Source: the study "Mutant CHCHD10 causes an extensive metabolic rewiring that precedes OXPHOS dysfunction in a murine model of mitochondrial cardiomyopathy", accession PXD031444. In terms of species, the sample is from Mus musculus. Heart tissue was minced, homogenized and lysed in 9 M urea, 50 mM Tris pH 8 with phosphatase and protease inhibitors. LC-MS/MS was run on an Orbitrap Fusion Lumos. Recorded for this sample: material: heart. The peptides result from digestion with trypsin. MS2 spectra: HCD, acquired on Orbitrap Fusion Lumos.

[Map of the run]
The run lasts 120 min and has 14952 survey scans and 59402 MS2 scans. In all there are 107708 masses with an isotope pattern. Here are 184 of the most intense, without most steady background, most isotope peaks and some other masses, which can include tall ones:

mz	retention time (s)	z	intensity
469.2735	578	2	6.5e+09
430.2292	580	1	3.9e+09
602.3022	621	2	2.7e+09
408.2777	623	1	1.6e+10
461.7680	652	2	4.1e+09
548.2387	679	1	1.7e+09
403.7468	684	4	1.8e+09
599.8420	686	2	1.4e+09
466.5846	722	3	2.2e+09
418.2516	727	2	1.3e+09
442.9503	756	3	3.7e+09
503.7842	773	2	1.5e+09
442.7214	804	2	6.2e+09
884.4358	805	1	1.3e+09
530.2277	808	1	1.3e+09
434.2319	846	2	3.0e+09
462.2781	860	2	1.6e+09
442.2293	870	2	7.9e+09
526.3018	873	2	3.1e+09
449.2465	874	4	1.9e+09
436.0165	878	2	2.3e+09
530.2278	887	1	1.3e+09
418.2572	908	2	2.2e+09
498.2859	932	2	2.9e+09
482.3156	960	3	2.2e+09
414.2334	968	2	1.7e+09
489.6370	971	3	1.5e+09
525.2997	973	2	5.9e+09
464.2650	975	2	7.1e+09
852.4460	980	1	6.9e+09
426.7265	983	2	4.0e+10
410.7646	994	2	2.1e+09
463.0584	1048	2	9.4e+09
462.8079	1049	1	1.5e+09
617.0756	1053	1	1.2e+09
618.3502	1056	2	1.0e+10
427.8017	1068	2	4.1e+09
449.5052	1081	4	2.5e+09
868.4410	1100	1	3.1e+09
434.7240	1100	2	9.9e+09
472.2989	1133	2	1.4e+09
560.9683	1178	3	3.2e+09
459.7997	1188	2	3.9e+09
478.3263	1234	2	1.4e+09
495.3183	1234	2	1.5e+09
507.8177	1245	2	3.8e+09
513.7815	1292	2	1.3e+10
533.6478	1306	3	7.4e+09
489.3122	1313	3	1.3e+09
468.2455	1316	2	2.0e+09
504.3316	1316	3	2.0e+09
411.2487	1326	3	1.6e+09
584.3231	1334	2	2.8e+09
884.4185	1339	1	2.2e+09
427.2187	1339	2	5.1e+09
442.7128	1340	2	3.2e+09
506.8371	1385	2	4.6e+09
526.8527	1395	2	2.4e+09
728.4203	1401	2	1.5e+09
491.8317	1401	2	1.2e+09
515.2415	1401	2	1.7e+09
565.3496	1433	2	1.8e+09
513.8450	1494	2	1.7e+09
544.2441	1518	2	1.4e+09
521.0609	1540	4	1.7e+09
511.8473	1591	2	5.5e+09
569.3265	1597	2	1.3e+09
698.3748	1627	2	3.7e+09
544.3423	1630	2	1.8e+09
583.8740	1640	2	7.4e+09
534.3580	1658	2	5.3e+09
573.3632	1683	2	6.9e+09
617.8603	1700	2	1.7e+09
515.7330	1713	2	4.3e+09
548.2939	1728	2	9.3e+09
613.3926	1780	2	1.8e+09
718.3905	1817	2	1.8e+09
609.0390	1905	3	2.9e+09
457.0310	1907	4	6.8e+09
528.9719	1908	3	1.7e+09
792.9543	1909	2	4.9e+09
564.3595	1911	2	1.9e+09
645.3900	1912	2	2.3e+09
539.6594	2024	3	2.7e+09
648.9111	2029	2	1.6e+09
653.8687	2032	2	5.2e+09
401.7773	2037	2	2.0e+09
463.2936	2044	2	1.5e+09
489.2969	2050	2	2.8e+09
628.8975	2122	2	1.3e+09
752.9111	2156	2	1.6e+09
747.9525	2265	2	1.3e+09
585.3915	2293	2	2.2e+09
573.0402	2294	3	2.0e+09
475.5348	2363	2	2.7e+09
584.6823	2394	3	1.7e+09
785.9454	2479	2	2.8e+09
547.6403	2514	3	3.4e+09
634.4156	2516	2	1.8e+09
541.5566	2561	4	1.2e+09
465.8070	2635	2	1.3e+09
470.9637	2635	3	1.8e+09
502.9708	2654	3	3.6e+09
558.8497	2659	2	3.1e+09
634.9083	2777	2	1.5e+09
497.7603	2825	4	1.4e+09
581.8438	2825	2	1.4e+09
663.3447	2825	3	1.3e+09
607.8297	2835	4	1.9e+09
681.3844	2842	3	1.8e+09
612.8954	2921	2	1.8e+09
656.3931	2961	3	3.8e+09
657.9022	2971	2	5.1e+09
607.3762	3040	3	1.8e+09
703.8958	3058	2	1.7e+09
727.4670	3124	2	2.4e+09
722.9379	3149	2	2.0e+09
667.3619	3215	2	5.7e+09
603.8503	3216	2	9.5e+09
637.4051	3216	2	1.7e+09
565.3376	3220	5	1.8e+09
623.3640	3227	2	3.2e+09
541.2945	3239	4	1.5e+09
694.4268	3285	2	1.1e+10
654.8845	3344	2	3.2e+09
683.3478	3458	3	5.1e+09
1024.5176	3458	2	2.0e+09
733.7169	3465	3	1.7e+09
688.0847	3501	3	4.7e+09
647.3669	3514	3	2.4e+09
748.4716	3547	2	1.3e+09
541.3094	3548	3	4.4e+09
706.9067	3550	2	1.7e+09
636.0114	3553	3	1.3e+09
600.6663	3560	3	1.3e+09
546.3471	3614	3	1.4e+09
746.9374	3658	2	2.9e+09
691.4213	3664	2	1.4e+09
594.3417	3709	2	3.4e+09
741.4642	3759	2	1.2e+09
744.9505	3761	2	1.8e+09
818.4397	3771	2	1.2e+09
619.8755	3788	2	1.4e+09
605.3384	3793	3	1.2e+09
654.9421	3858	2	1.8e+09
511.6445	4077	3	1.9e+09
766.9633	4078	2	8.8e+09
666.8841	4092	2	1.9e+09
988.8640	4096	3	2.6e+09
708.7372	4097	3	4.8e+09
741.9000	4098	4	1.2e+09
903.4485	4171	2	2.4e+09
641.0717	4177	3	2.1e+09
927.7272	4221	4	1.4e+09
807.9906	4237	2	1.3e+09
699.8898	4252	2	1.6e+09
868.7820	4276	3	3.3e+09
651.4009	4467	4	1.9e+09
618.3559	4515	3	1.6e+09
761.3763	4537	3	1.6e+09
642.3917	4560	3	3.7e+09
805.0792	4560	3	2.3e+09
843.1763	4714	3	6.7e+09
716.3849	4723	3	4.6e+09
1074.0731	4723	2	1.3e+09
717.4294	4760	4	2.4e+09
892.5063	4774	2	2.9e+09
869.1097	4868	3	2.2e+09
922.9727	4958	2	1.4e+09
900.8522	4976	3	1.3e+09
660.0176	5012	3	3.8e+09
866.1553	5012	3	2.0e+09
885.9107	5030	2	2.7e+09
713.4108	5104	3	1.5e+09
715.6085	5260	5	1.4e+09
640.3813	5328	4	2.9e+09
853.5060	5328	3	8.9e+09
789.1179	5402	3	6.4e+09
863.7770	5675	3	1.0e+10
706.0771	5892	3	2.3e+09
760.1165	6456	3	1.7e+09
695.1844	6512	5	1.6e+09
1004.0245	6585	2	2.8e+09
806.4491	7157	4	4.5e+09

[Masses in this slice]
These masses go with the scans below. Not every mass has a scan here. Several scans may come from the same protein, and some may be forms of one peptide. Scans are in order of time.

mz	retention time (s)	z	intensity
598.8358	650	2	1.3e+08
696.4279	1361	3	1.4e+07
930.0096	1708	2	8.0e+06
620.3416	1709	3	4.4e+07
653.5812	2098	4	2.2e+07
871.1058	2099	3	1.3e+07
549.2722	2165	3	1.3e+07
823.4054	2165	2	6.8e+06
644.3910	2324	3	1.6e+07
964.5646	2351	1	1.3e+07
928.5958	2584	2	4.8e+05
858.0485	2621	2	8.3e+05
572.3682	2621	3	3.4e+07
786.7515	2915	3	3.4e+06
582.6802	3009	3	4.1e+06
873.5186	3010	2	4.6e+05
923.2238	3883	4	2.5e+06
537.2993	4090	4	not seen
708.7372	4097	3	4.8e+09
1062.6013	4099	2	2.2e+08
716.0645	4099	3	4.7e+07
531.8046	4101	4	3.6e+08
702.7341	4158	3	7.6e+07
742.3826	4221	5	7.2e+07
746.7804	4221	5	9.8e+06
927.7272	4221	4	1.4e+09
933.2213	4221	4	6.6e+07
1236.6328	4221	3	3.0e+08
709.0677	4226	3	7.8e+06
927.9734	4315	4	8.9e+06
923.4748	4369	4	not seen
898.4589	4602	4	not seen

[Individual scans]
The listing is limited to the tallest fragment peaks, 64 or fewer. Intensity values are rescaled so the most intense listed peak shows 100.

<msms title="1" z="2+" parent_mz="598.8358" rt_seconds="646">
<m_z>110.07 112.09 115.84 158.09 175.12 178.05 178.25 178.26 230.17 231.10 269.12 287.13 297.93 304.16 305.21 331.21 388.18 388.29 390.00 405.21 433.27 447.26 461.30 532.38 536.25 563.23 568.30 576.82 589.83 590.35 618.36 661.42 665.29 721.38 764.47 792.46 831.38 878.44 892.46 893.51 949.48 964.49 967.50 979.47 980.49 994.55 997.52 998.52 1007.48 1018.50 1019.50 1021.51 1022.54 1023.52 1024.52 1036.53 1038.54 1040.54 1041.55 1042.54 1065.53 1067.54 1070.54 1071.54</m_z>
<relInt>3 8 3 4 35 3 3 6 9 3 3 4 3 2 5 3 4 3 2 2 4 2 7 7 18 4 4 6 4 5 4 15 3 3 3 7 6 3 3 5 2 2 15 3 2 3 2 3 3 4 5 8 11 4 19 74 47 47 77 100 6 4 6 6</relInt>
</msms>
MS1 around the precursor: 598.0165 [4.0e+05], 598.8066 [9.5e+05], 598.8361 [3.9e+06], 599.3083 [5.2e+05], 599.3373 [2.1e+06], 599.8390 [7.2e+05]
Putative peptide: VK(tmtpro)EMTER
Conf.: 98%
Source protein: Myosin-6 (Myh6, Q02566) (or a close relative)
Marked peaks:
* 175.12 = y1
* 304.16 = y2
* 405.21 = y3
* 536.25 = y4
* 665.29 = y5
* 532.38 = b2
* 661.42 = b3
* 792.46 = b4
* 893.51 = b5
* 447.26 = b5^2+
* 158.09 = y1-NH3
* 287.13 = y2-NH3
* 388.18 = y3-NH3
* 764.47 = a4
* 589.83 = precursor-H2O^2+
* 112.09 = R-NH3 immonium
* 305.21 = cleaved tag

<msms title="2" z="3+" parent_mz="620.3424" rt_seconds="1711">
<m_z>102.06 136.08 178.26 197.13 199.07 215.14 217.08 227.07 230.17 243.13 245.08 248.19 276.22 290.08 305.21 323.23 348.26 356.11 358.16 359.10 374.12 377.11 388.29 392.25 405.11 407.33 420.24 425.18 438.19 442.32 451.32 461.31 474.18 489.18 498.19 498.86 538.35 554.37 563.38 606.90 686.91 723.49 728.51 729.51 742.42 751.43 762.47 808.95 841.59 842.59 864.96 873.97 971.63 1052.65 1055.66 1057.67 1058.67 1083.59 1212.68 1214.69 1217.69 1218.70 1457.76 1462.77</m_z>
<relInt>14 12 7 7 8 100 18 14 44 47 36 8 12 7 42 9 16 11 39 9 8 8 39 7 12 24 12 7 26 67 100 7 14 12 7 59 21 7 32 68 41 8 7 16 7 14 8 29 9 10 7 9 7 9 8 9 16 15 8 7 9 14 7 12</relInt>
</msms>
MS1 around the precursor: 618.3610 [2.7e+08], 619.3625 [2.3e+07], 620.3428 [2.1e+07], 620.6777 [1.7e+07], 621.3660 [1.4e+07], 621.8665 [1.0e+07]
Putative peptide: LEDEC(cam)SELK(tmtpro)K(tmtpro)
Conf.: 99%
Source protein: Myosin-6 (Myh6, Q02566) (or a close relative)
Marked peaks:
* 451.32 = y1
* 442.32 = y2^2+
* 498.86 = y3^2+
* 563.38 = y4^2+
* 606.90 = y5^2+
* 686.91 = y6^2+
* 751.43 = y7^2+
* 808.95 = y8^2+
* 243.13 = b2
* 358.16 = b3
* 554.37 = y4-H2O^2+
* 742.42 = y7-H2O^2+
* 864.96 = y9-NH3^2+
* 215.14 = a2
* 199.07 = int SE-H2O
* 217.08 = int SE
* 227.07 = int ED-H2O
* 245.08 = int ED
* 290.08 = int EC(cam)
* 356.11 = int EDE-H2O
* 359.10 = int EC(cam)S-H2O
* 374.12 = int EDE
* 377.11 = int EC(cam)S
* 405.11 = int DEC(cam)
* 762.47 = int SELK(tmtpro)
* 102.06 = E immonium
* 305.21 = cleaved tag

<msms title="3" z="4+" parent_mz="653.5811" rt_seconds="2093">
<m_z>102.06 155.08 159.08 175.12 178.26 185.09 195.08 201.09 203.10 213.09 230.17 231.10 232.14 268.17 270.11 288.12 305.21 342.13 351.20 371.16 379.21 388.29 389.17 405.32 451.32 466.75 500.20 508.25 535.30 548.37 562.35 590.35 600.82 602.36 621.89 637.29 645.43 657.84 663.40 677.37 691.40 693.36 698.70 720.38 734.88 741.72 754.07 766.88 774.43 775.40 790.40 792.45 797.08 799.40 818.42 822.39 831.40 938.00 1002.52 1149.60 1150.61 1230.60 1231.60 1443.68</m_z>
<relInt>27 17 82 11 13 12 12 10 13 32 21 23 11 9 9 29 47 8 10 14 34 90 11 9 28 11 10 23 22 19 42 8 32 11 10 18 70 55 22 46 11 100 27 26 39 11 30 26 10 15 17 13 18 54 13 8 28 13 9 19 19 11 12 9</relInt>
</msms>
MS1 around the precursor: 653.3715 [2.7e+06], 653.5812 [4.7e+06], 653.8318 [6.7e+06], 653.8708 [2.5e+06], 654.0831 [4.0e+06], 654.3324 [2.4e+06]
Putative peptide: SAETEK(tmtpro)EM(ox)ANMK(tmtpro)EEFGR
Conf.: 99%
Source protein: Myosin-6 (Myh6, Q02566)
Marked peaks:
* 175.12 = y1
* 232.14 = y2
* 379.21 = y3
* 508.25 = y4
* 637.29 = y5
* 535.30 = y6^2+
* 600.82 = y7^2+
* 657.84 = y8^2+
* 693.36 = y9^2+
* 766.88 = y10^2+
* 831.40 = y11^2+
* 698.70 = y12^3+
* 741.72 = y13^3+
* 775.40 = y14^3+
* 818.42 = y15^3+
* 159.08 = b2
* 288.12 = b3
* 389.17 = b4
* 734.88 = y10-CH4SO^2+
* 799.40 = y11-CH4SO^2+
* 822.39 = y11-H2O^2+
* 270.11 = b3-H2O
* 371.16 = b4-H2O
* 500.20 = b5-H2O
* 466.75 = b6-H2O^2+
* 663.40 = int TEK(tmtpro)
* 691.40 = int EK(tmtpro)E
* 792.45 = int ETEK(tmtpro)
* 102.06 = E immonium
* 305.21 = cleaved tag

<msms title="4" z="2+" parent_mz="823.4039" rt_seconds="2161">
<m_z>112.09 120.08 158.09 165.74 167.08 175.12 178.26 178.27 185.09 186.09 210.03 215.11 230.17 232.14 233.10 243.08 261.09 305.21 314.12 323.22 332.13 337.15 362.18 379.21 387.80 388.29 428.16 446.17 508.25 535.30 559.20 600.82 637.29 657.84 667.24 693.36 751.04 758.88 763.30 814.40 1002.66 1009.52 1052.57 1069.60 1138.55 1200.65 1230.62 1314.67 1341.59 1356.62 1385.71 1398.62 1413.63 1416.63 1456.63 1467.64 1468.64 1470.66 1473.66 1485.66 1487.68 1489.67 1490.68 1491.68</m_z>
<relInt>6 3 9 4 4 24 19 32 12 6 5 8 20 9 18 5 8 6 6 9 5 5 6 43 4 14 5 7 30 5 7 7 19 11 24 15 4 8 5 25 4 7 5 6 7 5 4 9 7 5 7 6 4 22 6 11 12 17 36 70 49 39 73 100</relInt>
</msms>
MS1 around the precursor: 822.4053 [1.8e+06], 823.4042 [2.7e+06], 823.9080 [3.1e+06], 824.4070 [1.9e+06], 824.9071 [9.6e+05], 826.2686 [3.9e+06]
Relative to scan 3, this peptide measures about 965.50 Da lighter. Shared peaks include that scan's y2, y3, y4, y5, y6^2+, y7^2+, y8^2+ and y9^2+.
Putative peptide: EMANMK(tmtpro)EEFGR
Conf.: 99%
Source protein: Myosin-6 (Myh6, Q02566)
Marked peaks:
* 175.12 = y1
* 232.14 = y2
* 379.21 = y3
* 508.25 = y4
* 637.29 = y5
* 1069.60 = y6
* 535.30 = y6^2+
* 1200.65 = y7
* 600.82 = y7^2+
* 1314.67 = y8
* 657.84 = y8^2+
* 1385.71 = y9
* 693.36 = y9^2+
* 758.88 = y10^2+
* 261.09 = b2
* 332.13 = b3
* 446.17 = b4
* 1009.52 = b6
* 1138.55 = b7
* 158.09 = y1-NH3
* 215.11 = y2-NH3
* 362.18 = y3-NH3
* 1052.57 = y6-NH3
* 243.08 = b2-H2O
* 314.12 = b3-H2O
* 428.16 = b4-H2O
* 559.20 = b5-H2O
* 233.10 = a2
* 814.40 = precursor-H2O^2+
* 112.09 = R-NH3 immonium
* 120.08 = F immonium
* 305.21 = cleaved tag

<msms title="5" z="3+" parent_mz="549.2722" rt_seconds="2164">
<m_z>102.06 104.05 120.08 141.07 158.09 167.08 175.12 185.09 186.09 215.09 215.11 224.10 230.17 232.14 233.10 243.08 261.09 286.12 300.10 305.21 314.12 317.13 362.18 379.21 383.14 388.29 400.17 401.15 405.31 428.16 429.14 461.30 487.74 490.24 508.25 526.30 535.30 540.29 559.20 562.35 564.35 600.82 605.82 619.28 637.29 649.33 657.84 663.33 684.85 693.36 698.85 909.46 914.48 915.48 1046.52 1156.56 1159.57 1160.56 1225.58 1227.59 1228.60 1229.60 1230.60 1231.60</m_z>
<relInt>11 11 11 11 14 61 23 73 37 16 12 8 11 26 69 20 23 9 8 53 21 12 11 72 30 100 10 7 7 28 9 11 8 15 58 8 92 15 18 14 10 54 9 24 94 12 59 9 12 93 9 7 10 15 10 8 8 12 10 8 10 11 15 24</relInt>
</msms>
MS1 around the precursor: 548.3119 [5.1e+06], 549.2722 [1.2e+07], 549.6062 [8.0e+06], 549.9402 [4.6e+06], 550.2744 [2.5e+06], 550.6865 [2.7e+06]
Same neutral mass as scan 4, at another charge and at about the same time. Recurring here: that scan's y2, y3, y4, y5, y6^2+, y7^2+, y8^2+ and y9^2+.
Putative peptide: EMANMK(tmtpro)EEFGR
Conf.: 99%
Source protein: Myosin-6 (Myh6, Q02566)
Marked peaks:
* 175.12 = y1
* 232.14 = y2
* 379.21 = y3
* 508.25 = y4
* 637.29 = y5
* 535.30 = y6^2+
* 600.82 = y7^2+
* 657.84 = y8^2+
* 693.36 = y9^2+
* 261.09 = b2
* 158.09 = y1-NH3
* 215.11 = y2-NH3
* 362.18 = y3-NH3
* 490.24 = y4-H2O
* 619.28 = y5-H2O
* 526.30 = y6-H2O^2+
* 649.33 = y8-NH3^2+
* 684.85 = y9-NH3^2+
* 243.08 = b2-H2O
* 314.12 = b3-H2O
* 428.16 = b4-H2O
* 429.14 = b4-NH3
* 559.20 = b5-H2O
* 102.06 = a1
* 233.10 = a2
* 186.09 = int AN
* 317.13 = int MAN
* 562.35 = int K(tmtpro)E
* 564.35 = int MK(tmtpro)
* 104.05 = M immonium
* 120.08 = F immonium
* 305.21 = cleaved tag

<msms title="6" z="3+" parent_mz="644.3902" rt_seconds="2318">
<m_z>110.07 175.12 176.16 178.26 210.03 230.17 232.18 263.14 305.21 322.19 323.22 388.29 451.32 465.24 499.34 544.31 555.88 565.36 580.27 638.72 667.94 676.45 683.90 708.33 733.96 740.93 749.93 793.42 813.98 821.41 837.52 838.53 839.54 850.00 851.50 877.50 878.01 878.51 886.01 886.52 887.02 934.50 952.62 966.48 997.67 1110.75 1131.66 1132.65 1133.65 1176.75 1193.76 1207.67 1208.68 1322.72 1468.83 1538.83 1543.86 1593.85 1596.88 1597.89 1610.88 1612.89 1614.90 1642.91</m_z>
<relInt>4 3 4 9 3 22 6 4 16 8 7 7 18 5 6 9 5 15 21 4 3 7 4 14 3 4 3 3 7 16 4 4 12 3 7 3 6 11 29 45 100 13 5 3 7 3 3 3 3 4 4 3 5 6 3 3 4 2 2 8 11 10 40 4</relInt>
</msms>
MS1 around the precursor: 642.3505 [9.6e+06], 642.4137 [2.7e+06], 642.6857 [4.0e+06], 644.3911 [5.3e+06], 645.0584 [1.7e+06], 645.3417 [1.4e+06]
Putative peptide: (tmtpro)-C(cam)DQLIK(tmtpro)NK(tmtpro)
Conf.: 99%
Source protein: Myosin-6 (Myh6, Q02566) (or a close relative)
Marked peaks:
* 451.32 = y1
* 565.36 = y2
* 997.67 = y3
* 499.34 = y3^2+
* 1110.75 = y4
* 555.88 = y4^2+
* 676.45 = y6^2+
* 733.96 = y7^2+
* 465.24 = b1
* 580.27 = b2
* 708.33 = b3
* 821.41 = b4
* 934.50 = b5
* 683.90 = b6^2+
* 740.93 = b7^2+
* 667.94 = y6-NH3^2+
* 793.42 = a4
* 638.72 = precursor-NH3^3+
* 305.21 = cleaved tag

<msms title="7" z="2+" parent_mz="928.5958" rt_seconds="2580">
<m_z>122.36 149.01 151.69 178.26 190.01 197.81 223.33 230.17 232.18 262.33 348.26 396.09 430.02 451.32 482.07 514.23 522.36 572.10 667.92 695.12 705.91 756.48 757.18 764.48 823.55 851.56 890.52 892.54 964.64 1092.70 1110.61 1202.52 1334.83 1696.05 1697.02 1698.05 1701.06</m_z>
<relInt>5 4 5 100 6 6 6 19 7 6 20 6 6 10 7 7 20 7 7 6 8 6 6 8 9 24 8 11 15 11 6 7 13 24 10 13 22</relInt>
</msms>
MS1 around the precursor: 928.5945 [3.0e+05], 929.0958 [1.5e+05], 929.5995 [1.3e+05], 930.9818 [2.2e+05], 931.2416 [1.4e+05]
Putative peptide: (tmtpro)-NK(tmtpro)IQLEAK(tmtpro)
Conf.: 98%
Source protein: Myosin-6 (Myh6, Q02566) (or a close relative)
Marked peaks:
* 451.32 = y1
* 522.36 = y2
* 764.48 = y4
* 892.54 = y5
* 851.56 = b2
* 964.64 = b3
* 1092.70 = b4
* 1334.83 = b6
* 667.92 = b6^2+
* 823.55 = a2

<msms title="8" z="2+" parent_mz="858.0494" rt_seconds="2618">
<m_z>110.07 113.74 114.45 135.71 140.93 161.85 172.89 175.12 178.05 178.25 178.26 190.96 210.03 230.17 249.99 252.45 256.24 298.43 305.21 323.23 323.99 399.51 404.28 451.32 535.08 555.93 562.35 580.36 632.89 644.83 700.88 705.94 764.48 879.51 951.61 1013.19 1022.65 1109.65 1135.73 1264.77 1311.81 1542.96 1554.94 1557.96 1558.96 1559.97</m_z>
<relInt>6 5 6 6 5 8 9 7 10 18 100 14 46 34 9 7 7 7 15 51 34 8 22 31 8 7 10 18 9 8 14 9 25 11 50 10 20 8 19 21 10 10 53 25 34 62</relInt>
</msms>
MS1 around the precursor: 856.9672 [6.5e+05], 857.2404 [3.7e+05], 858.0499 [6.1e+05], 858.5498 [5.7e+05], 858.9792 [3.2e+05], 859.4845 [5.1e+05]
Putative peptide: (tmtpro)-VK(tmtpro)DALEK(tmtpro)
Conf.: 99%
Source protein: Myosin-6 (Myh6, Q02566) (or a close relative)
Marked peaks:
* 451.32 = y1
* 580.36 = y2
* 764.48 = y4
* 879.51 = y5
* 1311.81 = y6
* 404.28 = b1
* 951.61 = b3
* 1022.65 = b4
* 1135.73 = b5
* 1264.77 = b6
* 632.89 = b6^2+
* 562.35 = y2-H2O
* 305.21 = cleaved tag

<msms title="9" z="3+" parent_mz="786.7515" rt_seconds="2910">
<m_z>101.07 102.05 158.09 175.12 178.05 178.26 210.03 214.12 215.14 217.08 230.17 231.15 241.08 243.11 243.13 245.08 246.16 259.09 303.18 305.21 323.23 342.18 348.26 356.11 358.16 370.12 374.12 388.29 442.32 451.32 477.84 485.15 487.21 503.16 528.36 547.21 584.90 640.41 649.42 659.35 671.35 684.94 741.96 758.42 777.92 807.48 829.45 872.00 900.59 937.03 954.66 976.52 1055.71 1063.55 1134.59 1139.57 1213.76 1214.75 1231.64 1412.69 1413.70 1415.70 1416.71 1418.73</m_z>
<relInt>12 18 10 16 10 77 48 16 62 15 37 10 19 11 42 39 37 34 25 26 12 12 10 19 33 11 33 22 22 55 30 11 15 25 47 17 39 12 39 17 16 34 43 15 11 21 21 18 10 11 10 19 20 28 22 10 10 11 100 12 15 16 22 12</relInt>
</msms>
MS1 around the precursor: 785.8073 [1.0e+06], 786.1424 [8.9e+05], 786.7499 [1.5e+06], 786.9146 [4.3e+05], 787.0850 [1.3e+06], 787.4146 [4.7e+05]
Putative peptide: LEDEEEMNAELTAK(tmtpro)K(tmtpro)
Conf.: 99%
Source protein: Myosin-6 (Myh6, Q02566) (or a close relative)
Marked peaks:
* 451.32 = y1
* 442.32 = y2^2+
* 954.66 = y3
* 477.84 = y3^2+
* 1055.71 = y4
* 528.36 = y4^2+
* 584.90 = y5^2+
* 649.42 = y6^2+
* 684.94 = y7^2+
* 741.96 = y8^2+
* 807.48 = y9^2+
* 872.00 = y10^2+
* 243.13 = b2
* 358.16 = b3
* 487.21 = b4
* 640.41 = y6-H2O^2+
* 215.14 = a2
* 356.11 = int EDE-H2O
* 374.12 = int EDE
* 503.16 = int EDEE
* 102.05 = E immonium
* 305.21 = cleaved tag

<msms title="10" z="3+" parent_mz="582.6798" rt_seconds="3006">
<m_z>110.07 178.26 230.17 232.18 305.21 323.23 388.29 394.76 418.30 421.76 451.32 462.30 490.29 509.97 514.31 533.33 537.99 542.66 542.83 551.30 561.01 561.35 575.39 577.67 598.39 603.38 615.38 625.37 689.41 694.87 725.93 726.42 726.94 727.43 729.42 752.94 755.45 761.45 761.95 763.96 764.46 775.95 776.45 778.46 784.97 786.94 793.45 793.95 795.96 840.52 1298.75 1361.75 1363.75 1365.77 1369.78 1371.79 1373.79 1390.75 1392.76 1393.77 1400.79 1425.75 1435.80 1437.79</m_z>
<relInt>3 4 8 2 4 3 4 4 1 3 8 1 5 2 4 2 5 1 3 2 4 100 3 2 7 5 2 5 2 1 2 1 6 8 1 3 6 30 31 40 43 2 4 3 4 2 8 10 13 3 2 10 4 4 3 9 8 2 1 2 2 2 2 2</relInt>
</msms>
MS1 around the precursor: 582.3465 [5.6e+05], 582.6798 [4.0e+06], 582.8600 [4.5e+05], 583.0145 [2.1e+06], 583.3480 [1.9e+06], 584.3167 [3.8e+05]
Putative peptide: (tmtpro)-GQLM(ox)RIEFK(tmtpro)
Conf.: 90%
Source protein: Myosin-6 (Myh6, Q02566)
Marked peaks:
* 451.32 = y1
* 598.39 = y2
* 727.43 = y3
* 840.52 = y4
* 490.29 = b2
* 603.38 = b3
* 462.30 = a2
* 575.39 = a3
* 561.35 = precursor-CH4SO^3+
* 305.21 = cleaved tag

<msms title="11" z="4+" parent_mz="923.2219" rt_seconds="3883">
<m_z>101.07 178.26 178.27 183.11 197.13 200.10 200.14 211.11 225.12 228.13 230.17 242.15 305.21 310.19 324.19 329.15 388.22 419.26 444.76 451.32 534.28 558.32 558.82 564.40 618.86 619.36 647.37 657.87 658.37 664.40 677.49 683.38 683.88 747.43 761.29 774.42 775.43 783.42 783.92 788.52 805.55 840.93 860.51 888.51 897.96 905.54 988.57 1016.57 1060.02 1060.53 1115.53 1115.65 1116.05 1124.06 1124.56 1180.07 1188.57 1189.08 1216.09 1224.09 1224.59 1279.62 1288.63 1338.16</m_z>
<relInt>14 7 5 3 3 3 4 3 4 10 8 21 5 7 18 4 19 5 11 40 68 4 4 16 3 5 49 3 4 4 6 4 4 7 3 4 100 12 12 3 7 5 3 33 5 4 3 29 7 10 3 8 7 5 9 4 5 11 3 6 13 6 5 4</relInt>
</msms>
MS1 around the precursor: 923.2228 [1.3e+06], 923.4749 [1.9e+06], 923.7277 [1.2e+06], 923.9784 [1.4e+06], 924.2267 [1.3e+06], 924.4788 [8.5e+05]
Putative peptide: (tmtpro)-NDLQLQVQAEQD(-h2o)NLNDAEERC(cam)DQLIK(tmtpro)
Conf.: 80%
Alternatives: none of these (prob. 20%)
Source protein: Myosin-6 (Myh6, Q02566), if the peptide is right
Marked peaks:
* 451.32 = y1
* 564.40 = y2
* 677.49 = y3
* 805.55 = y4
* 618.86 = y7^2+
* 683.38 = y8^2+
* 783.42 = y10^2+
* 840.93 = y11^2+
* 897.96 = y12^2+
* 1060.02 = y15^2+
* 1124.06 = y16^2+
* 1188.57 = y17^2+
* 1224.09 = y18^2+
* 419.26 = b1
* 534.28 = b2
* 647.37 = b3
* 775.43 = b4
* 888.51 = b5
* 1016.57 = b6
* 788.52 = y4-NH3
* 1115.53 = y16-NH3^2+
* 1180.07 = y17-NH3^2+
* 1279.62 = y19-NH3^2+
* 747.43 = a4
* 860.51 = a5
* 988.57 = a6
* 200.10 = int QA
* 200.14 = int QV-CO
* 228.13 = int QV
* 242.15 = int LQ
* 329.15 = int QAE
* 101.07 = Q immonium
* 305.21 = cleaved tag
* 619.36 = y7^2+ 13C
* 683.88 = y8^2+ 13C
* 783.92 = y10^2+ 13C
* 1060.53 = y15^2+ 13C
* 1124.56 = y16^2+ 13C
* 1189.08 = y17^2+ 13C
* 1224.59 = y18^2+ 13C

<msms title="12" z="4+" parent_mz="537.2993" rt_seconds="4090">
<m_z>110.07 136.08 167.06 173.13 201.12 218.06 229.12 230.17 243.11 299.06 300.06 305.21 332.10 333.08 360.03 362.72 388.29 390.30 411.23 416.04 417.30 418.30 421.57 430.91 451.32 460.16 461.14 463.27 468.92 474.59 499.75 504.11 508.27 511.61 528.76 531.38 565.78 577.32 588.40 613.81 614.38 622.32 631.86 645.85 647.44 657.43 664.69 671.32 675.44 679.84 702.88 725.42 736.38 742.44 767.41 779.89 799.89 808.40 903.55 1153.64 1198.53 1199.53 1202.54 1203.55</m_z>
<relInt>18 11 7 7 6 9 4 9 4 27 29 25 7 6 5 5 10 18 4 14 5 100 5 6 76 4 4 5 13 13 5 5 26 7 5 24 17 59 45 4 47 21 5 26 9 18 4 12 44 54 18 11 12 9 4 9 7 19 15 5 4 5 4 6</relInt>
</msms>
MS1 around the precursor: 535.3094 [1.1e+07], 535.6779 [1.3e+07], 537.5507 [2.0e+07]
Putative peptide: (tmtpro)-LLGSLDIDHNQYK(tmtpro) plus a sodium ion in place of a proton (+21.982 Da), site not determined
Conf.: 90%
Source protein: Myosin-6 (Myh6, Q02566) (or a close relative)
Marked peaks:
* 451.32 = y1
* 614.38 = y2
* 742.44 = y3
* 565.78 = y6^2+
* 622.32 = y7^2+
* 679.84 = y8^2+
* 736.38 = y9^2+
* 779.89 = y10^2+
* 808.40 = y11^2+
* 418.30 = b1
* 531.38 = b2
* 588.40 = b3
* 675.44 = b4
* 903.55 = b6
* 1153.64 = b8
* 645.85 = b9^2+
* 702.88 = b10^2+
* 725.42 = y3-NH3
* 613.81 = y7-NH3^2+
* 671.32 = y8-NH3^2+
* 799.89 = y11-NH3^2+
* 657.43 = b4-H2O
* 390.30 = a1
* 647.44 = a4
* 173.13 = int SL-CO
* 201.12 = int SL
* 229.12 = int LD
* 243.11 = int NQ
* 110.07 = H immonium
* 136.08 = Y immonium
* 305.21 = cleaved tag

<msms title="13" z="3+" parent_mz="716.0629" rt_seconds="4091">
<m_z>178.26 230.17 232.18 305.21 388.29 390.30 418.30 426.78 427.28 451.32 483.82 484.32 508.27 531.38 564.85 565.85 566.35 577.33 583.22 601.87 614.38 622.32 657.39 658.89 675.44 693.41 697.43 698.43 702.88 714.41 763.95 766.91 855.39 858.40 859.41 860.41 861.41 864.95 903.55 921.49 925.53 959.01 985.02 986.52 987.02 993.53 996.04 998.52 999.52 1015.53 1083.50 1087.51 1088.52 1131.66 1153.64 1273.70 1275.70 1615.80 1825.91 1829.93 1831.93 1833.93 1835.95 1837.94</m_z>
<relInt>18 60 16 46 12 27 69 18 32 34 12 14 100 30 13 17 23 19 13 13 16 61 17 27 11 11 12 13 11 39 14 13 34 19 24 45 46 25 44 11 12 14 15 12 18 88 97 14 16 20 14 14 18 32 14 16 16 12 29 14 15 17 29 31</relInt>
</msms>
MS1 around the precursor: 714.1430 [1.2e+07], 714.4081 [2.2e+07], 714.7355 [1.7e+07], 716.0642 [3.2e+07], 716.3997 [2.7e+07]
The same neutral mass and time as scan 12, whose b2, b4, b6, b8, b10^2+, y2 and y7^2+ are here too. So this is probably the same peptide, though this scan can't settle it alone.
Putative peptide: none found

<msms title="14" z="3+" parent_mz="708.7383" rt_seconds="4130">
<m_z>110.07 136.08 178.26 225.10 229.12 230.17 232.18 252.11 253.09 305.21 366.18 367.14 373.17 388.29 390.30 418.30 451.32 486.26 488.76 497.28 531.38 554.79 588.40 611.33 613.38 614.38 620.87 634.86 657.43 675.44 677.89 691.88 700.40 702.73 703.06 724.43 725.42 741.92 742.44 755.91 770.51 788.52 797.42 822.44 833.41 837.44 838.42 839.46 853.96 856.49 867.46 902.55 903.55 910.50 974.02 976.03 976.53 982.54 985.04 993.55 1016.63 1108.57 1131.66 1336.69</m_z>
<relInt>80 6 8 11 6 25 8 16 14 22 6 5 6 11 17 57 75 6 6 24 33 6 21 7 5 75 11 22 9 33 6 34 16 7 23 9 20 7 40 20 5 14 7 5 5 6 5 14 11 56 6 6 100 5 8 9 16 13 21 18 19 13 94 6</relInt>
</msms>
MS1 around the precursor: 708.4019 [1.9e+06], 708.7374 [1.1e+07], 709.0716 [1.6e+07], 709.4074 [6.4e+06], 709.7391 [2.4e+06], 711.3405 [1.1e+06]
Compared with scan 12, this peptide measures about 21.98 Da lighter. The peaks in common include that scan's b1, b2, b3, b4, b6, y1, y2 and y3. Moved by the same mass, divided by the ion's charge: scan 12's b8 to 1131.66, b9^2+ to 634.86, b10^2+ to 691.88, y6^2+ to 554.79, y7^2+ to 611.33.
Putative peptide: (tmtpro)-LLGSLDIDHNQYK(tmtpro)
Conf.: 99%
Source protein: Myosin-6 (Myh6, Q02566) (or a close relative)
Marked peaks:
* 451.32 = y1
* 614.38 = y2
* 742.44 = y3
* 856.49 = y4
* 993.55 = y5
* 497.28 = y5^2+
* 1108.57 = y6
* 554.79 = y6^2+
* 611.33 = y7^2+
* 1336.69 = y8
* 797.42 = y11^2+
* 853.96 = y12^2+
* 418.30 = b1
* 531.38 = b2
* 588.40 = b3
* 675.44 = b4
* 788.52 = b5
* 903.55 = b6
* 1016.63 = b7
* 1131.66 = b8
* 634.86 = b9^2+
* 691.88 = b10^2+
* 755.91 = b11^2+
* 837.44 = b12^2+
* 724.43 = y3-H2O
* 725.42 = y3-NH3
* 839.46 = y4-NH3
* 488.76 = y5-NH3^2+
* 657.43 = b4-H2O
* 770.51 = b5-H2O
* 390.30 = a1
* 702.73 = precursor-H2O^3+
* 703.06 = precursor-NH3^3+
* 225.10 = int DH-CO
* 229.12 = int LD
* 252.11 = int HN
* 253.09 = int DH
* 366.18 = int IDH
* 367.14 = int DHN
* 373.17 = int GSLD
* 110.07 = H immonium
* 136.08 = Y immonium
* 305.21 = cleaved tag

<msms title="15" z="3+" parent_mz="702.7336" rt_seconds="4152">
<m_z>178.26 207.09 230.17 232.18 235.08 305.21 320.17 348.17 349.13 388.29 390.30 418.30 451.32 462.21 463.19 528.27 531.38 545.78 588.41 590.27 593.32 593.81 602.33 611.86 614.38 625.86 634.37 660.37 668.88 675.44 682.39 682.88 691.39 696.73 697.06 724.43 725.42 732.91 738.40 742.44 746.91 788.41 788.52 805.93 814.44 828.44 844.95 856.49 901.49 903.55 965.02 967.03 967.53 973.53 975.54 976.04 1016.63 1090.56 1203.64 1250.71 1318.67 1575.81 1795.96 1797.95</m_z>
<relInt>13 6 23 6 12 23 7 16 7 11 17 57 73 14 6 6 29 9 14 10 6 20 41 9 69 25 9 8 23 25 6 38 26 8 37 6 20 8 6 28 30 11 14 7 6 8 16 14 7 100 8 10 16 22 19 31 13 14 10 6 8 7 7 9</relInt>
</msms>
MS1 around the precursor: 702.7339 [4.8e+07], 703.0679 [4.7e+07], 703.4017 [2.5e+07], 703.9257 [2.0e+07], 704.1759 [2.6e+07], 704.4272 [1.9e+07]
Compared with scan 14, this peptide measures about 18.01 Da lighter. Shared peaks include that scan's b4, b5, b6, b7, y1, y2, y3 and y4. Shifted by that mass, divided by the ion's charge: scan 14's b9^2+ to 625.86, b10^2+ to 682.88, b11^2+ to 746.91, b12^2+ to 828.44, y6 to 1090.56.
Putative peptide: (tmtpro)-LLGSLDID(-h2o)HNQYK(tmtpro)
Conf.: 70%
Alternatives: none of these (prob. 30%)
Source protein: Myosin-6 (Myh6, Q02566) (or a close relative), if the peptide is right
Marked peaks:
* 451.32 = y1
* 614.38 = y2
* 742.44 = y3
* 856.49 = y4
* 1090.56 = y6
* 545.78 = y6^2+
* 1203.64 = y7
* 602.33 = y7^2+
* 1318.67 = y8
* 1575.81 = y11
* 788.41 = y11^2+
* 844.95 = y12^2+
* 418.30 = b1
* 531.38 = b2
* 588.41 = b3
* 675.44 = b4
* 788.52 = b5
* 903.55 = b6
* 1016.63 = b7
* 1250.71 = b9
* 625.86 = b9^2+
* 682.88 = b10^2+
* 746.91 = b11^2+
* 828.44 = b12^2+
* 724.43 = y3-H2O
* 725.42 = y3-NH3
* 593.32 = y7-H2O^2+
* 593.81 = y7-NH3^2+
* 738.40 = b11-NH3^2+
* 390.30 = a1
* 696.73 = precursor-H2O^3+
* 697.06 = precursor-NH3^3+
* 207.09 = int D(-h2o)H-CO
* 235.08 = int D(-h2o)H
* 348.17 = int ID(-h2o)H
* 349.13 = int D(-h2o)HN
* 462.21 = int ID(-h2o)HN
* 305.21 = cleaved tag

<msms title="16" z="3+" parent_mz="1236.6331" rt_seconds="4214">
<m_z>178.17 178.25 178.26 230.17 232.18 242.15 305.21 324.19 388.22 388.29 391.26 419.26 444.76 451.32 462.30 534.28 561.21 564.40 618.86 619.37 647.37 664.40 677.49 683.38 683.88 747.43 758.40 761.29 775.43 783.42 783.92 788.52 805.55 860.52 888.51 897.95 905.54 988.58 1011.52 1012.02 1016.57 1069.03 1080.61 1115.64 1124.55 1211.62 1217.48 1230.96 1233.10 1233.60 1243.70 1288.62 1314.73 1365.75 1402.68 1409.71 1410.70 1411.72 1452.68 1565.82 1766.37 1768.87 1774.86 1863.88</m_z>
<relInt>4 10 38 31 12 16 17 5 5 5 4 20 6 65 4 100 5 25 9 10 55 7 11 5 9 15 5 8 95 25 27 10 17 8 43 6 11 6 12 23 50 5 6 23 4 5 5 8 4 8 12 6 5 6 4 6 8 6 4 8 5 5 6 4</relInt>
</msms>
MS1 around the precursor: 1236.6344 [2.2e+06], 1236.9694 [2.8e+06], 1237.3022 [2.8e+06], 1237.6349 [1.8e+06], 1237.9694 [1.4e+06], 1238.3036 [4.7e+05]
Putative peptide: (tmtpro)-NDLQLQVQAEQDNLNDAEERC(cam)DQLIK(tmtpro)
Conf.: 99%
Source protein: Myosin-6 (Myh6, Q02566)
Marked peaks:
* 451.32 = y1
* 564.40 = y2
* 677.49 = y3
* 805.55 = y4
* 1080.61 = y6
* 618.86 = y7^2+
* 1365.75 = y8
* 683.38 = y8^2+
* 1565.82 = y10
* 783.42 = y10^2+
* 897.95 = y12^2+
* 1011.52 = y14^2+
* 1069.03 = y15^2+
* 1233.10 = y18^2+
* 1410.70 = y21^2+
* 419.26 = b1
* 534.28 = b2
* 647.37 = b3
* 775.43 = b4
* 888.51 = b5
* 1016.57 = b6
* 1115.64 = b7
* 1243.70 = b8
* 1314.73 = b9
* 788.52 = y4-NH3
* 1124.55 = y16-NH3^2+
* 1288.62 = y19-NH3^2+
* 758.40 = b4-NH3
* 391.26 = a1
* 619.37 = a3
* 747.43 = a4
* 860.52 = a5
* 988.58 = a6
* 1230.96 = precursor-NH3^3+
* 242.15 = int LQ
* 561.21 = int ERC(cam)D
* 305.21 = cleaved tag
* 783.92 = y10^2+ 13C
* 1012.02 = y14^2+ 13C
* 1233.60 = y18^2+ 13C

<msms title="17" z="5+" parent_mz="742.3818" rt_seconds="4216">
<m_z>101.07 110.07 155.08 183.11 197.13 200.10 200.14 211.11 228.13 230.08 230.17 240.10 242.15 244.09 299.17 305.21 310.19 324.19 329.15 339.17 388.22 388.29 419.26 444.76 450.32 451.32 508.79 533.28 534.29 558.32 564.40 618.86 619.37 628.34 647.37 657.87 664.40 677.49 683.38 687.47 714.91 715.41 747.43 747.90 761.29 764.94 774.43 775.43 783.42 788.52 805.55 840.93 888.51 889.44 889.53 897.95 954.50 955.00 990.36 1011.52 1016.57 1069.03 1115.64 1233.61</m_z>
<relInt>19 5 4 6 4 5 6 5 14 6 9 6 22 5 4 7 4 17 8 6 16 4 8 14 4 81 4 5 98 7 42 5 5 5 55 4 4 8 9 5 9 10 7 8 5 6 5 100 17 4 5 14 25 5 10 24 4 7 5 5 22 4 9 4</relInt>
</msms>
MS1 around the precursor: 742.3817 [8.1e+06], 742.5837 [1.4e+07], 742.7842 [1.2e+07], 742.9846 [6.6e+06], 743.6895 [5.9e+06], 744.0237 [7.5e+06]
Same neutral mass as scan 16, at another charge and at about the same time. Shared peaks include scan 16's y3, y4, y7^2+, y8^2+, y10^2+, y12^2+, y14^2+ and y15^2+.
Putative peptide: (tmtpro)-NDLQLQVQAEQDNLNDAEERC(cam)DQLIK(tmtpro)
Conf.: 99%
Source protein: Myosin-6 (Myh6, Q02566)
Marked peaks:
* 451.32 = y1
* 564.40 = y2
* 677.49 = y3
* 805.55 = y4
* 618.86 = y7^2+
* 683.38 = y8^2+
* 747.90 = y9^2+
* 783.42 = y10^2+
* 840.93 = y11^2+
* 897.95 = y12^2+
* 954.50 = y13^2+
* 1011.52 = y14^2+
* 1069.03 = y15^2+
* 419.26 = b1
* 534.29 = b2
* 647.37 = b3
* 775.43 = b4
* 888.51 = b5
* 1016.57 = b6
* 1115.64 = b7
* 788.52 = y4-NH3
* 889.44 = y12-NH3^2+
* 619.37 = a3
* 747.43 = a4
* 200.10 = int QA
* 200.14 = int QV-CO
* 228.13 = int QV
* 230.08 = int DN
* 242.15 = int LQ
* 244.09 = int QD
* 299.17 = int VQA
* 329.15 = int QAE
* 101.07 = Q immonium
* 305.21 = cleaved tag
* 955.00 = y13^2+ 13C

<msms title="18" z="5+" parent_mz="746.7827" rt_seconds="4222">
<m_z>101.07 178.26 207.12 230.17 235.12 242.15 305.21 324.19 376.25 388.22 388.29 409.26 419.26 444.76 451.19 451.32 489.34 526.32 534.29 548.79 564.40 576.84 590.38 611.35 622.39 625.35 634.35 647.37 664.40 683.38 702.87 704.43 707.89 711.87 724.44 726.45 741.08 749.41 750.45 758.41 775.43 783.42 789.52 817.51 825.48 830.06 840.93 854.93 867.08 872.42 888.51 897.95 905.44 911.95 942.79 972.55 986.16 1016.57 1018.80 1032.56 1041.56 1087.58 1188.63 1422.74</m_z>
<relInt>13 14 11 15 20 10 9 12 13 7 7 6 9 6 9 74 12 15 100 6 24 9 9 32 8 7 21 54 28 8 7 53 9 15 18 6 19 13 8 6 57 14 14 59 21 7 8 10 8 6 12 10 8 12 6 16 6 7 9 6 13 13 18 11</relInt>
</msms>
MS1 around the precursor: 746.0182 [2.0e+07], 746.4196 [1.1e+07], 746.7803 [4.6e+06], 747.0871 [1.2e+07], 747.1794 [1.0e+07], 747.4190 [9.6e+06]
Compared with scan 16, this peptide measures about 22.00 Da heavier. Shared peaks include that scan's b4, b5, b6, y1, y2, y8^2+, y10^2+ and y12^2+.
Putative peptide: (tmtpro)-NDLQLQVQAEQDNLNDAEERC(cam)DQLIK(tmtpro) plus a sodium ion in place of a proton (+21.982 Da), site not determined
Conf.: 90%
Source protein: Myosin-6 (Myh6, Q02566)
Marked peaks:
* 451.32 = y1
* 564.40 = y2
* 683.38 = y8^2+
* 783.42 = y10^2+
* 840.93 = y11^2+
* 897.95 = y12^2+
* 872.42 = y19^3+
* 905.44 = y20^3+
* 419.26 = b1
* 534.29 = b2
* 647.37 = b3
* 775.43 = b4
* 888.51 = b5
* 1016.57 = b6
* 101.07 = Q immonium
* 305.21 = cleaved tag

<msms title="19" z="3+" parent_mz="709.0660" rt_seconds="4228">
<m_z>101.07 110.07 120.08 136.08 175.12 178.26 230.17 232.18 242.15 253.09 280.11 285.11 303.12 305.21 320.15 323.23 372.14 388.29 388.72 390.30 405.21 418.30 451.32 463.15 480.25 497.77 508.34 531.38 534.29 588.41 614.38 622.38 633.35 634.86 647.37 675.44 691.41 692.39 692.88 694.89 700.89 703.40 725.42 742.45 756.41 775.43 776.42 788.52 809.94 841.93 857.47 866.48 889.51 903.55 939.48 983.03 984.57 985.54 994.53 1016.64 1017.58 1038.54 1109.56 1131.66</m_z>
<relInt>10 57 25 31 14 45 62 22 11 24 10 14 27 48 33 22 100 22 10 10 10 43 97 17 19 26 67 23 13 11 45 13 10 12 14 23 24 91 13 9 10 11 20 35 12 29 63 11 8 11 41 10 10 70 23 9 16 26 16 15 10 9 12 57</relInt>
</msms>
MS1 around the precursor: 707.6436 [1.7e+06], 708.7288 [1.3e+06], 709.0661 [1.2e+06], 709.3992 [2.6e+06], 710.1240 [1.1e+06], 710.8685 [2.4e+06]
Against scan 14, this peptide measures about 0.98 Da heavier. The peaks in common include that scan's b5, b6, b7, b8, b9^2+, y1, y2 and y3. Shifted by that mass, divided by the ion's charge: scan 14's b11^2+ to 756.41, y4 to 857.47, y5 to 994.53, y5^2+ to 497.77, y6 to 1109.56.
Putative peptide: (tmtpro)-LLGSLDIDHN(deam)QYK(tmtpro)
Conf.: 99%
Source protein: Myosin-6 (Myh6, Q02566) (or a close relative)
Marked peaks:
* 451.32 = y1
* 614.38 = y2
* 742.45 = y3
* 857.47 = y4
* 994.53 = y5
* 497.77 = y5^2+
* 1109.56 = y6
* 418.30 = b1
* 531.38 = b2
* 588.41 = b3
* 675.44 = b4
* 788.52 = b5
* 903.55 = b6
* 1016.64 = b7
* 1131.66 = b8
* 634.86 = b9^2+
* 756.41 = b11^2+
* 725.42 = y3-NH3
* 390.30 = a1
* 703.40 = precursor-NH3^3+
* 253.09 = int DH
* 101.07 = Q immonium
* 110.07 = H immonium
* 136.08 = Y immonium
* 305.21 = cleaved tag

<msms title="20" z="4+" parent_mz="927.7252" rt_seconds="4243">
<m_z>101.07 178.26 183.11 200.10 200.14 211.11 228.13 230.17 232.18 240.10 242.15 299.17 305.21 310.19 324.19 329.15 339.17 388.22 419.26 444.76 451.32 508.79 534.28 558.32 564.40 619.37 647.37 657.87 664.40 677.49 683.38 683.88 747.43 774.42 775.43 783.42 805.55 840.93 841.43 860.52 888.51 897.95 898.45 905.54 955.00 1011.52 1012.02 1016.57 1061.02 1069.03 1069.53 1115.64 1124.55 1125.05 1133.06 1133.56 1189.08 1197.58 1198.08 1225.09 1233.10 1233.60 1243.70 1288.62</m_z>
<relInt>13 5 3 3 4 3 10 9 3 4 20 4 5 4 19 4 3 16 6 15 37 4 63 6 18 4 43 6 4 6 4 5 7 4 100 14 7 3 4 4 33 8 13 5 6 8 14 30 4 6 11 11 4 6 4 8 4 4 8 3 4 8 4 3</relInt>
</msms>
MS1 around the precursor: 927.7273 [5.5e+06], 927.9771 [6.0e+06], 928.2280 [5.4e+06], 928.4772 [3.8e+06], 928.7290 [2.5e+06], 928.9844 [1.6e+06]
Same neutral mass as scan 17, in a different charge state and at about the same time. Shared peaks include that scan's y3, y4, y8^2+, y10^2+, y11^2+, y12^2+, y14^2+ and y15^2+.
Putative peptide: (tmtpro)-NDLQLQVQAEQDNLNDAEERC(cam)DQLIK(tmtpro)
Conf.: 99%
Source protein: Myosin-6 (Myh6, Q02566)
Marked peaks:
* 451.32 = y1
* 564.40 = y2
* 677.49 = y3
* 805.55 = y4
* 683.38 = y8^2+
* 783.42 = y10^2+
* 840.93 = y11^2+
* 897.95 = y12^2+
* 1011.52 = y14^2+
* 1069.03 = y15^2+
* 1133.06 = y16^2+
* 1197.58 = y17^2+
* 1233.10 = y18^2+
* 419.26 = b1
* 534.28 = b2
* 647.37 = b3
* 775.43 = b4
* 888.51 = b5
* 1016.57 = b6
* 1115.64 = b7
* 1243.70 = b8
* 1124.55 = y16-NH3^2+
* 1189.08 = y17-NH3^2+
* 1288.62 = y19-NH3^2+
* 619.37 = a3
* 747.43 = a4
* 860.52 = a5
* 200.10 = int QA
* 200.14 = int QV-CO
* 228.13 = int QV
* 242.15 = int LQ
* 299.17 = int VQA
* 329.15 = int QAE
* 101.07 = Q immonium
* 305.21 = cleaved tag
* 683.88 = y8^2+ 13C
* 841.43 = y11^2+ 13C
* 898.45 = y12^2+ 13C
* 1012.02 = y14^2+ 13C
* 1069.53 = y15^2+ 13C
* 1125.05 = y16-NH3^2+ 13C
* 1133.56 = y16^2+ 13C
* 1198.08 = y17^2+ 13C
* 1233.60 = y18^2+ 13C

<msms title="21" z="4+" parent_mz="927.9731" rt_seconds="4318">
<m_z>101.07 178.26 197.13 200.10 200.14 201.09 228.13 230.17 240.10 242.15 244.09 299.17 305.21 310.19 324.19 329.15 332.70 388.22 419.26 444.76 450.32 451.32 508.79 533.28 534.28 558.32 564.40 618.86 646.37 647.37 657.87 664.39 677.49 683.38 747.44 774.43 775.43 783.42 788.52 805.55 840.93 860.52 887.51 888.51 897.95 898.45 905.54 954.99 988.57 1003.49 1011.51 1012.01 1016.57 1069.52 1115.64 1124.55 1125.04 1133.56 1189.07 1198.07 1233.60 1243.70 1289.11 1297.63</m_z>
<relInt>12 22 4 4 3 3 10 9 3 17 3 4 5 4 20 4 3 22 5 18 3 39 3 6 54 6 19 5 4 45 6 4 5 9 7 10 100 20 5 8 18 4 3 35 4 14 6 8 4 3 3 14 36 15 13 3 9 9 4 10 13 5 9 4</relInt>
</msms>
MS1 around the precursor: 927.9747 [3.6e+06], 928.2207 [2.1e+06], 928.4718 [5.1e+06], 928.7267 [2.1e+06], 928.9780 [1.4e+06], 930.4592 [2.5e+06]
Against scan 16, the neutral mass is about 0.99 Da heavier. Recurring here: scan 16's b8, y1, y2, y3, y4, y7^2+, y8^2+ and y10^2+. Shifted by that mass, divided by the ion's charge: scan 16's y12^2+ to 898.45, y14^2+ to 1012.01, y15^2+ to 1069.52, y18^2+ to 1233.60.
Putative peptide: (tmtpro)-NDLQLQVQAEQDNLN(deam)DAEERC(cam)DQLIK(tmtpro)
Conf.: 95%
Source protein: Myosin-6 (Myh6, Q02566)
Marked peaks:
* 451.32 = y1
* 564.40 = y2
* 677.49 = y3
* 805.55 = y4
* 618.86 = y7^2+
* 683.38 = y8^2+
* 783.42 = y10^2+
* 840.93 = y11^2+
* 898.45 = y12^2+
* 954.99 = y13^2+
* 1012.01 = y14^2+
* 1069.52 = y15^2+
* 1133.56 = y16^2+
* 1198.07 = y17^2+
* 1233.60 = y18^2+
* 1297.63 = y19^2+
* 419.26 = b1
* 534.28 = b2
* 647.37 = b3
* 775.43 = b4
* 888.51 = b5
* 1016.57 = b6
* 1115.64 = b7
* 1243.70 = b8
* 788.52 = y4-NH3
* 1003.49 = y14-NH3^2+
* 1124.55 = y16-H2O^2+
* 1125.04 = y16-NH3^2+
* 1189.07 = y17-H2O^2+
* 1289.11 = y19-NH3^2+
* 747.44 = a4
* 860.52 = a5
* 988.57 = a6
* 200.10 = int QA
* 200.14 = int QV-CO
* 201.09 = int AE
* 228.13 = int QV
* 242.15 = int LQ
* 244.09 = int QD
* 299.17 = int VQA
* 329.15 = int QAE
* 101.07 = Q immonium
* 305.21 = cleaved tag

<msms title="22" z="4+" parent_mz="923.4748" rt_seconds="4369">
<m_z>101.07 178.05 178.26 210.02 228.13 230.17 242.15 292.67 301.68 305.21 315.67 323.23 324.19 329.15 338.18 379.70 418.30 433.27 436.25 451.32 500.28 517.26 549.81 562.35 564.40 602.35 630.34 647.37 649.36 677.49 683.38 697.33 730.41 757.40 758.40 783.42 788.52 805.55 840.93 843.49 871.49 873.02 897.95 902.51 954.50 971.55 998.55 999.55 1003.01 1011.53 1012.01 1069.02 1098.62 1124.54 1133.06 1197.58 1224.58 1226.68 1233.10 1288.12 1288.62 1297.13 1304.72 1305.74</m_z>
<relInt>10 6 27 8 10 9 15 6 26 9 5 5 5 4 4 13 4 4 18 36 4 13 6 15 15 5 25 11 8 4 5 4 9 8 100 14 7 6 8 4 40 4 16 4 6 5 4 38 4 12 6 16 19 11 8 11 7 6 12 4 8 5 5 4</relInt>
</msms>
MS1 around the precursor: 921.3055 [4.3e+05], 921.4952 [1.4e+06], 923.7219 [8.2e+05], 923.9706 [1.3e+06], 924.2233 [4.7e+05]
Compared with scan 20, this peptide measures about 17.00 Da lighter. Recurring here: scan 20's y8^2+, y10^2+, y11^2+, y12^2+, y15^2+, y16^2+, y17^2+ and y18^2+. Moved by the same mass: that scan's b7 to 1098.62, b8 to 1226.68.
Putative peptide: (tmtpro)-N(-nh3)DLQLQVQAEQDNLNDAEERC(cam)DQLIK(tmtpro)
Conf.: 70%
Alternatives: none of these (prob. 30%)
Source protein: Myosin-6 (Myh6, Q02566), if the peptide is right
Marked peaks:
* 451.32 = y1
* 564.40 = y2
* 677.49 = y3
* 805.55 = y4
* 683.38 = y8^2+
* 783.42 = y10^2+
* 840.93 = y11^2+
* 897.95 = y12^2+
* 954.50 = y13^2+
* 1069.02 = y15^2+
* 1133.06 = y16^2+
* 1197.58 = y17^2+
* 1233.10 = y18^2+
* 1297.13 = y19^2+
* 517.26 = b2
* 630.34 = b3
* 758.40 = b4
* 871.49 = b5
* 999.55 = b6
* 1098.62 = b7
* 1226.68 = b8
* 788.52 = y4-NH3
* 1003.01 = y14-NH3^2+
* 1124.54 = y16-NH3^2+
* 1224.58 = y18-NH3^2+
* 1288.12 = y19-H2O^2+
* 1288.62 = y19-NH3^2+
* 602.35 = a3
* 730.41 = a4
* 843.49 = a5
* 971.55 = a6
* 228.13 = int QV
* 242.15 = int LQ
* 329.15 = int QAE
* 101.07 = Q immonium
* 305.21 = cleaved tag

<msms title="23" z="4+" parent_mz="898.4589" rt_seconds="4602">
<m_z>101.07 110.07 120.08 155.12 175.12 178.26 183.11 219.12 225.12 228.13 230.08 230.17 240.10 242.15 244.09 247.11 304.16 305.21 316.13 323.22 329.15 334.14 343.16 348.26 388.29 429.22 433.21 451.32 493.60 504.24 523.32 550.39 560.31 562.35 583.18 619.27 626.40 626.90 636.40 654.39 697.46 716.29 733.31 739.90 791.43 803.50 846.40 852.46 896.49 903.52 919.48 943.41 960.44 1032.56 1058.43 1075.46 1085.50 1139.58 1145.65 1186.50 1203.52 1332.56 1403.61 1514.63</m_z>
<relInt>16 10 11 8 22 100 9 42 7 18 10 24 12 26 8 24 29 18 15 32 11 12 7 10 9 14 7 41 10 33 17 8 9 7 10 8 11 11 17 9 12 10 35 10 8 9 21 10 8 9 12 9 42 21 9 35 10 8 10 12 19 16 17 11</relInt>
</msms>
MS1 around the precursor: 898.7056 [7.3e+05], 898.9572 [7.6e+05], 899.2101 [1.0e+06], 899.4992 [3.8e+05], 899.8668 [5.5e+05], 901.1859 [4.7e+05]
Putative peptide: M(ox)VSLLQEK(tmtpro)NDLQLQVQAEQDNLNDAEER
Conf.: 99%
Source protein: Myosin-6 (Myh6, Q02566)
Marked peaks:
* 175.12 = y1
* 304.16 = y2
* 433.21 = y3
* 504.24 = y4
* 619.27 = y5
* 733.31 = y6
* 846.40 = y7
* 960.44 = y8
* 1075.46 = y9
* 1203.52 = y10
* 1332.56 = y11
* 1403.61 = y12
* 247.11 = b2
* 334.14 = b3
* 560.31 = b5
* 739.90 = b10^2+
* 716.29 = y6-NH3
* 943.41 = y8-NH3
* 1058.43 = y9-NH3
* 1186.50 = y10-NH3
* 1514.63 = y13-NH3
* 183.11 = b2-CH4SO
* 316.13 = b3-H2O
* 429.22 = b4-H2O
* 219.12 = a2
* 228.13 = int QV
* 230.08 = int ND
* 242.15 = int LQ
* 244.09 = int QD
* 329.15 = int QAE
* 343.16 = int NDL
* 562.35 = int EK(tmtpro)
* 791.43 = int EK(tmtpro)ND
* 803.50 = int LQEK(tmtpro)
* 101.07 = Q immonium
* 305.21 = cleaved tag

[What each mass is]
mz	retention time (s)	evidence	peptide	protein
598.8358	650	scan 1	VK(tmtpro)EMTER	Myh6 (or a close relative)
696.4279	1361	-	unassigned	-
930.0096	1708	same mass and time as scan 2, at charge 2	LEDEC(cam)SELK(tmtpro)K(tmtpro)	Myh6 (or a close relative)
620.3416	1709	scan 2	LEDEC(cam)SELK(tmtpro)K(tmtpro)	Myh6 (or a close relative)
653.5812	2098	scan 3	SAETEK(tmtpro)EM(ox)ANMK(tmtpro)EEFGR	Myh6
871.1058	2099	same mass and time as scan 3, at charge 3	SAETEK(tmtpro)EM(ox)ANMK(tmtpro)EEFGR	Myh6
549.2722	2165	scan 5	EMANMK(tmtpro)EEFGR	Myh6
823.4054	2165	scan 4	EMANMK(tmtpro)EEFGR	Myh6
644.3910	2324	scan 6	(tmtpro)-C(cam)DQLIK(tmtpro)NK(tmtpro)	Myh6 (or a close relative)
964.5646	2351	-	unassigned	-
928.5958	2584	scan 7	(tmtpro)-NK(tmtpro)IQLEAK(tmtpro)	Myh6 (or a close relative)
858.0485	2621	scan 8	(tmtpro)-VK(tmtpro)DALEK(tmtpro)	Myh6 (or a close relative)
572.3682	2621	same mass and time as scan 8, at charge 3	(tmtpro)-VK(tmtpro)DALEK(tmtpro)	Myh6 (or a close relative)
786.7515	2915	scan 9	LEDEEEMNAELTAK(tmtpro)K(tmtpro)	Myh6 (or a close relative)
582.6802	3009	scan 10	(tmtpro)-GQLM(ox)RIEFK(tmtpro)	Myh6
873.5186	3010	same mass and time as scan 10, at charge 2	(tmtpro)-GQLM(ox)RIEFK(tmtpro)	Myh6
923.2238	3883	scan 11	(tmtpro)-NDLQLQVQAEQD(-h2o)NLNDAEERC(cam)DQLIK(tmtpro) (uncertain)	Myh6, if the peptide is right
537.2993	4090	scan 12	(tmtpro)-LLGSLDIDHNQYK(tmtpro) plus a sodium ion in place of a proton (+21.982 Da), site not determined	Myh6 (or a close relative)
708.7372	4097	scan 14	(tmtpro)-LLGSLDIDHNQYK(tmtpro)	Myh6 (or a close relative)
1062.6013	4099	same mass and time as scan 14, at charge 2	(tmtpro)-LLGSLDIDHNQYK(tmtpro)	Myh6 (or a close relative)
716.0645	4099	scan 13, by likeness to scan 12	(tmtpro)-LLGSLDIDHNQYK(tmtpro) + a sodium ion in place of a proton (+21.982 Da) (site open)	Myh6 (or a close relative)
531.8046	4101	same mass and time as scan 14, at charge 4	(tmtpro)-LLGSLDIDHNQYK(tmtpro)	Myh6 (or a close relative)
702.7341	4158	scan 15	(tmtpro)-LLGSLDID(-h2o)HNQYK(tmtpro) (uncertain)	Myh6 (or a close relative), if the peptide is right
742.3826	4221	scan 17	(tmtpro)-NDLQLQVQAEQDNLNDAEERC(cam)DQLIK(tmtpro)	Myh6
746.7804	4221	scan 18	(tmtpro)-NDLQLQVQAEQDNLNDAEERC(cam)DQLIK(tmtpro) and a sodium ion in place of a proton (+21.982 Da), position not fixed by the fragments	Myh6
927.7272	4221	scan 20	(tmtpro)-NDLQLQVQAEQDNLNDAEERC(cam)DQLIK(tmtpro)	Myh6
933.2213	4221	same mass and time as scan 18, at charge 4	(tmtpro)-NDLQLQVQAEQDNLNDAEERC(cam)DQLIK(tmtpro) with a sodium ion in place of a proton (+21.982 Da) (unlocalised)	Myh6
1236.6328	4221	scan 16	(tmtpro)-NDLQLQVQAEQDNLNDAEERC(cam)DQLIK(tmtpro)	Myh6
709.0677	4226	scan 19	(tmtpro)-LLGSLDIDHN(deam)QYK(tmtpro)	Myh6 (or a close relative)
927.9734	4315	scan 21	(tmtpro)-NDLQLQVQAEQDNLN(deam)DAEERC(cam)DQLIK(tmtpro)	Myh6
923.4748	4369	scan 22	(tmtpro)-N(-nh3)DLQLQVQAEQDNLNDAEERC(cam)DQLIK(tmtpro) (uncertain)	Myh6, if the peptide is right
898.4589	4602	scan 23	M(ox)VSLLQEK(tmtpro)NDLQLQVQAEQDNLNDAEER	Myh6

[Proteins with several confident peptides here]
- Scans 1, 2, 3, 4, 5, 6, 7, 8, 9, 10, 12, 14, 16, 17, 18, 19, 20, 21 and 23: 12 peptides of Myosin-6 (Myh6, Q02566). These scans cover residues 747-759, 796-804, 844-867, 879-942 and 945-954 of its 1938 residues. 7 of the peptides could also come from a close relative. Scans 11, 15 and 22 may belong here too.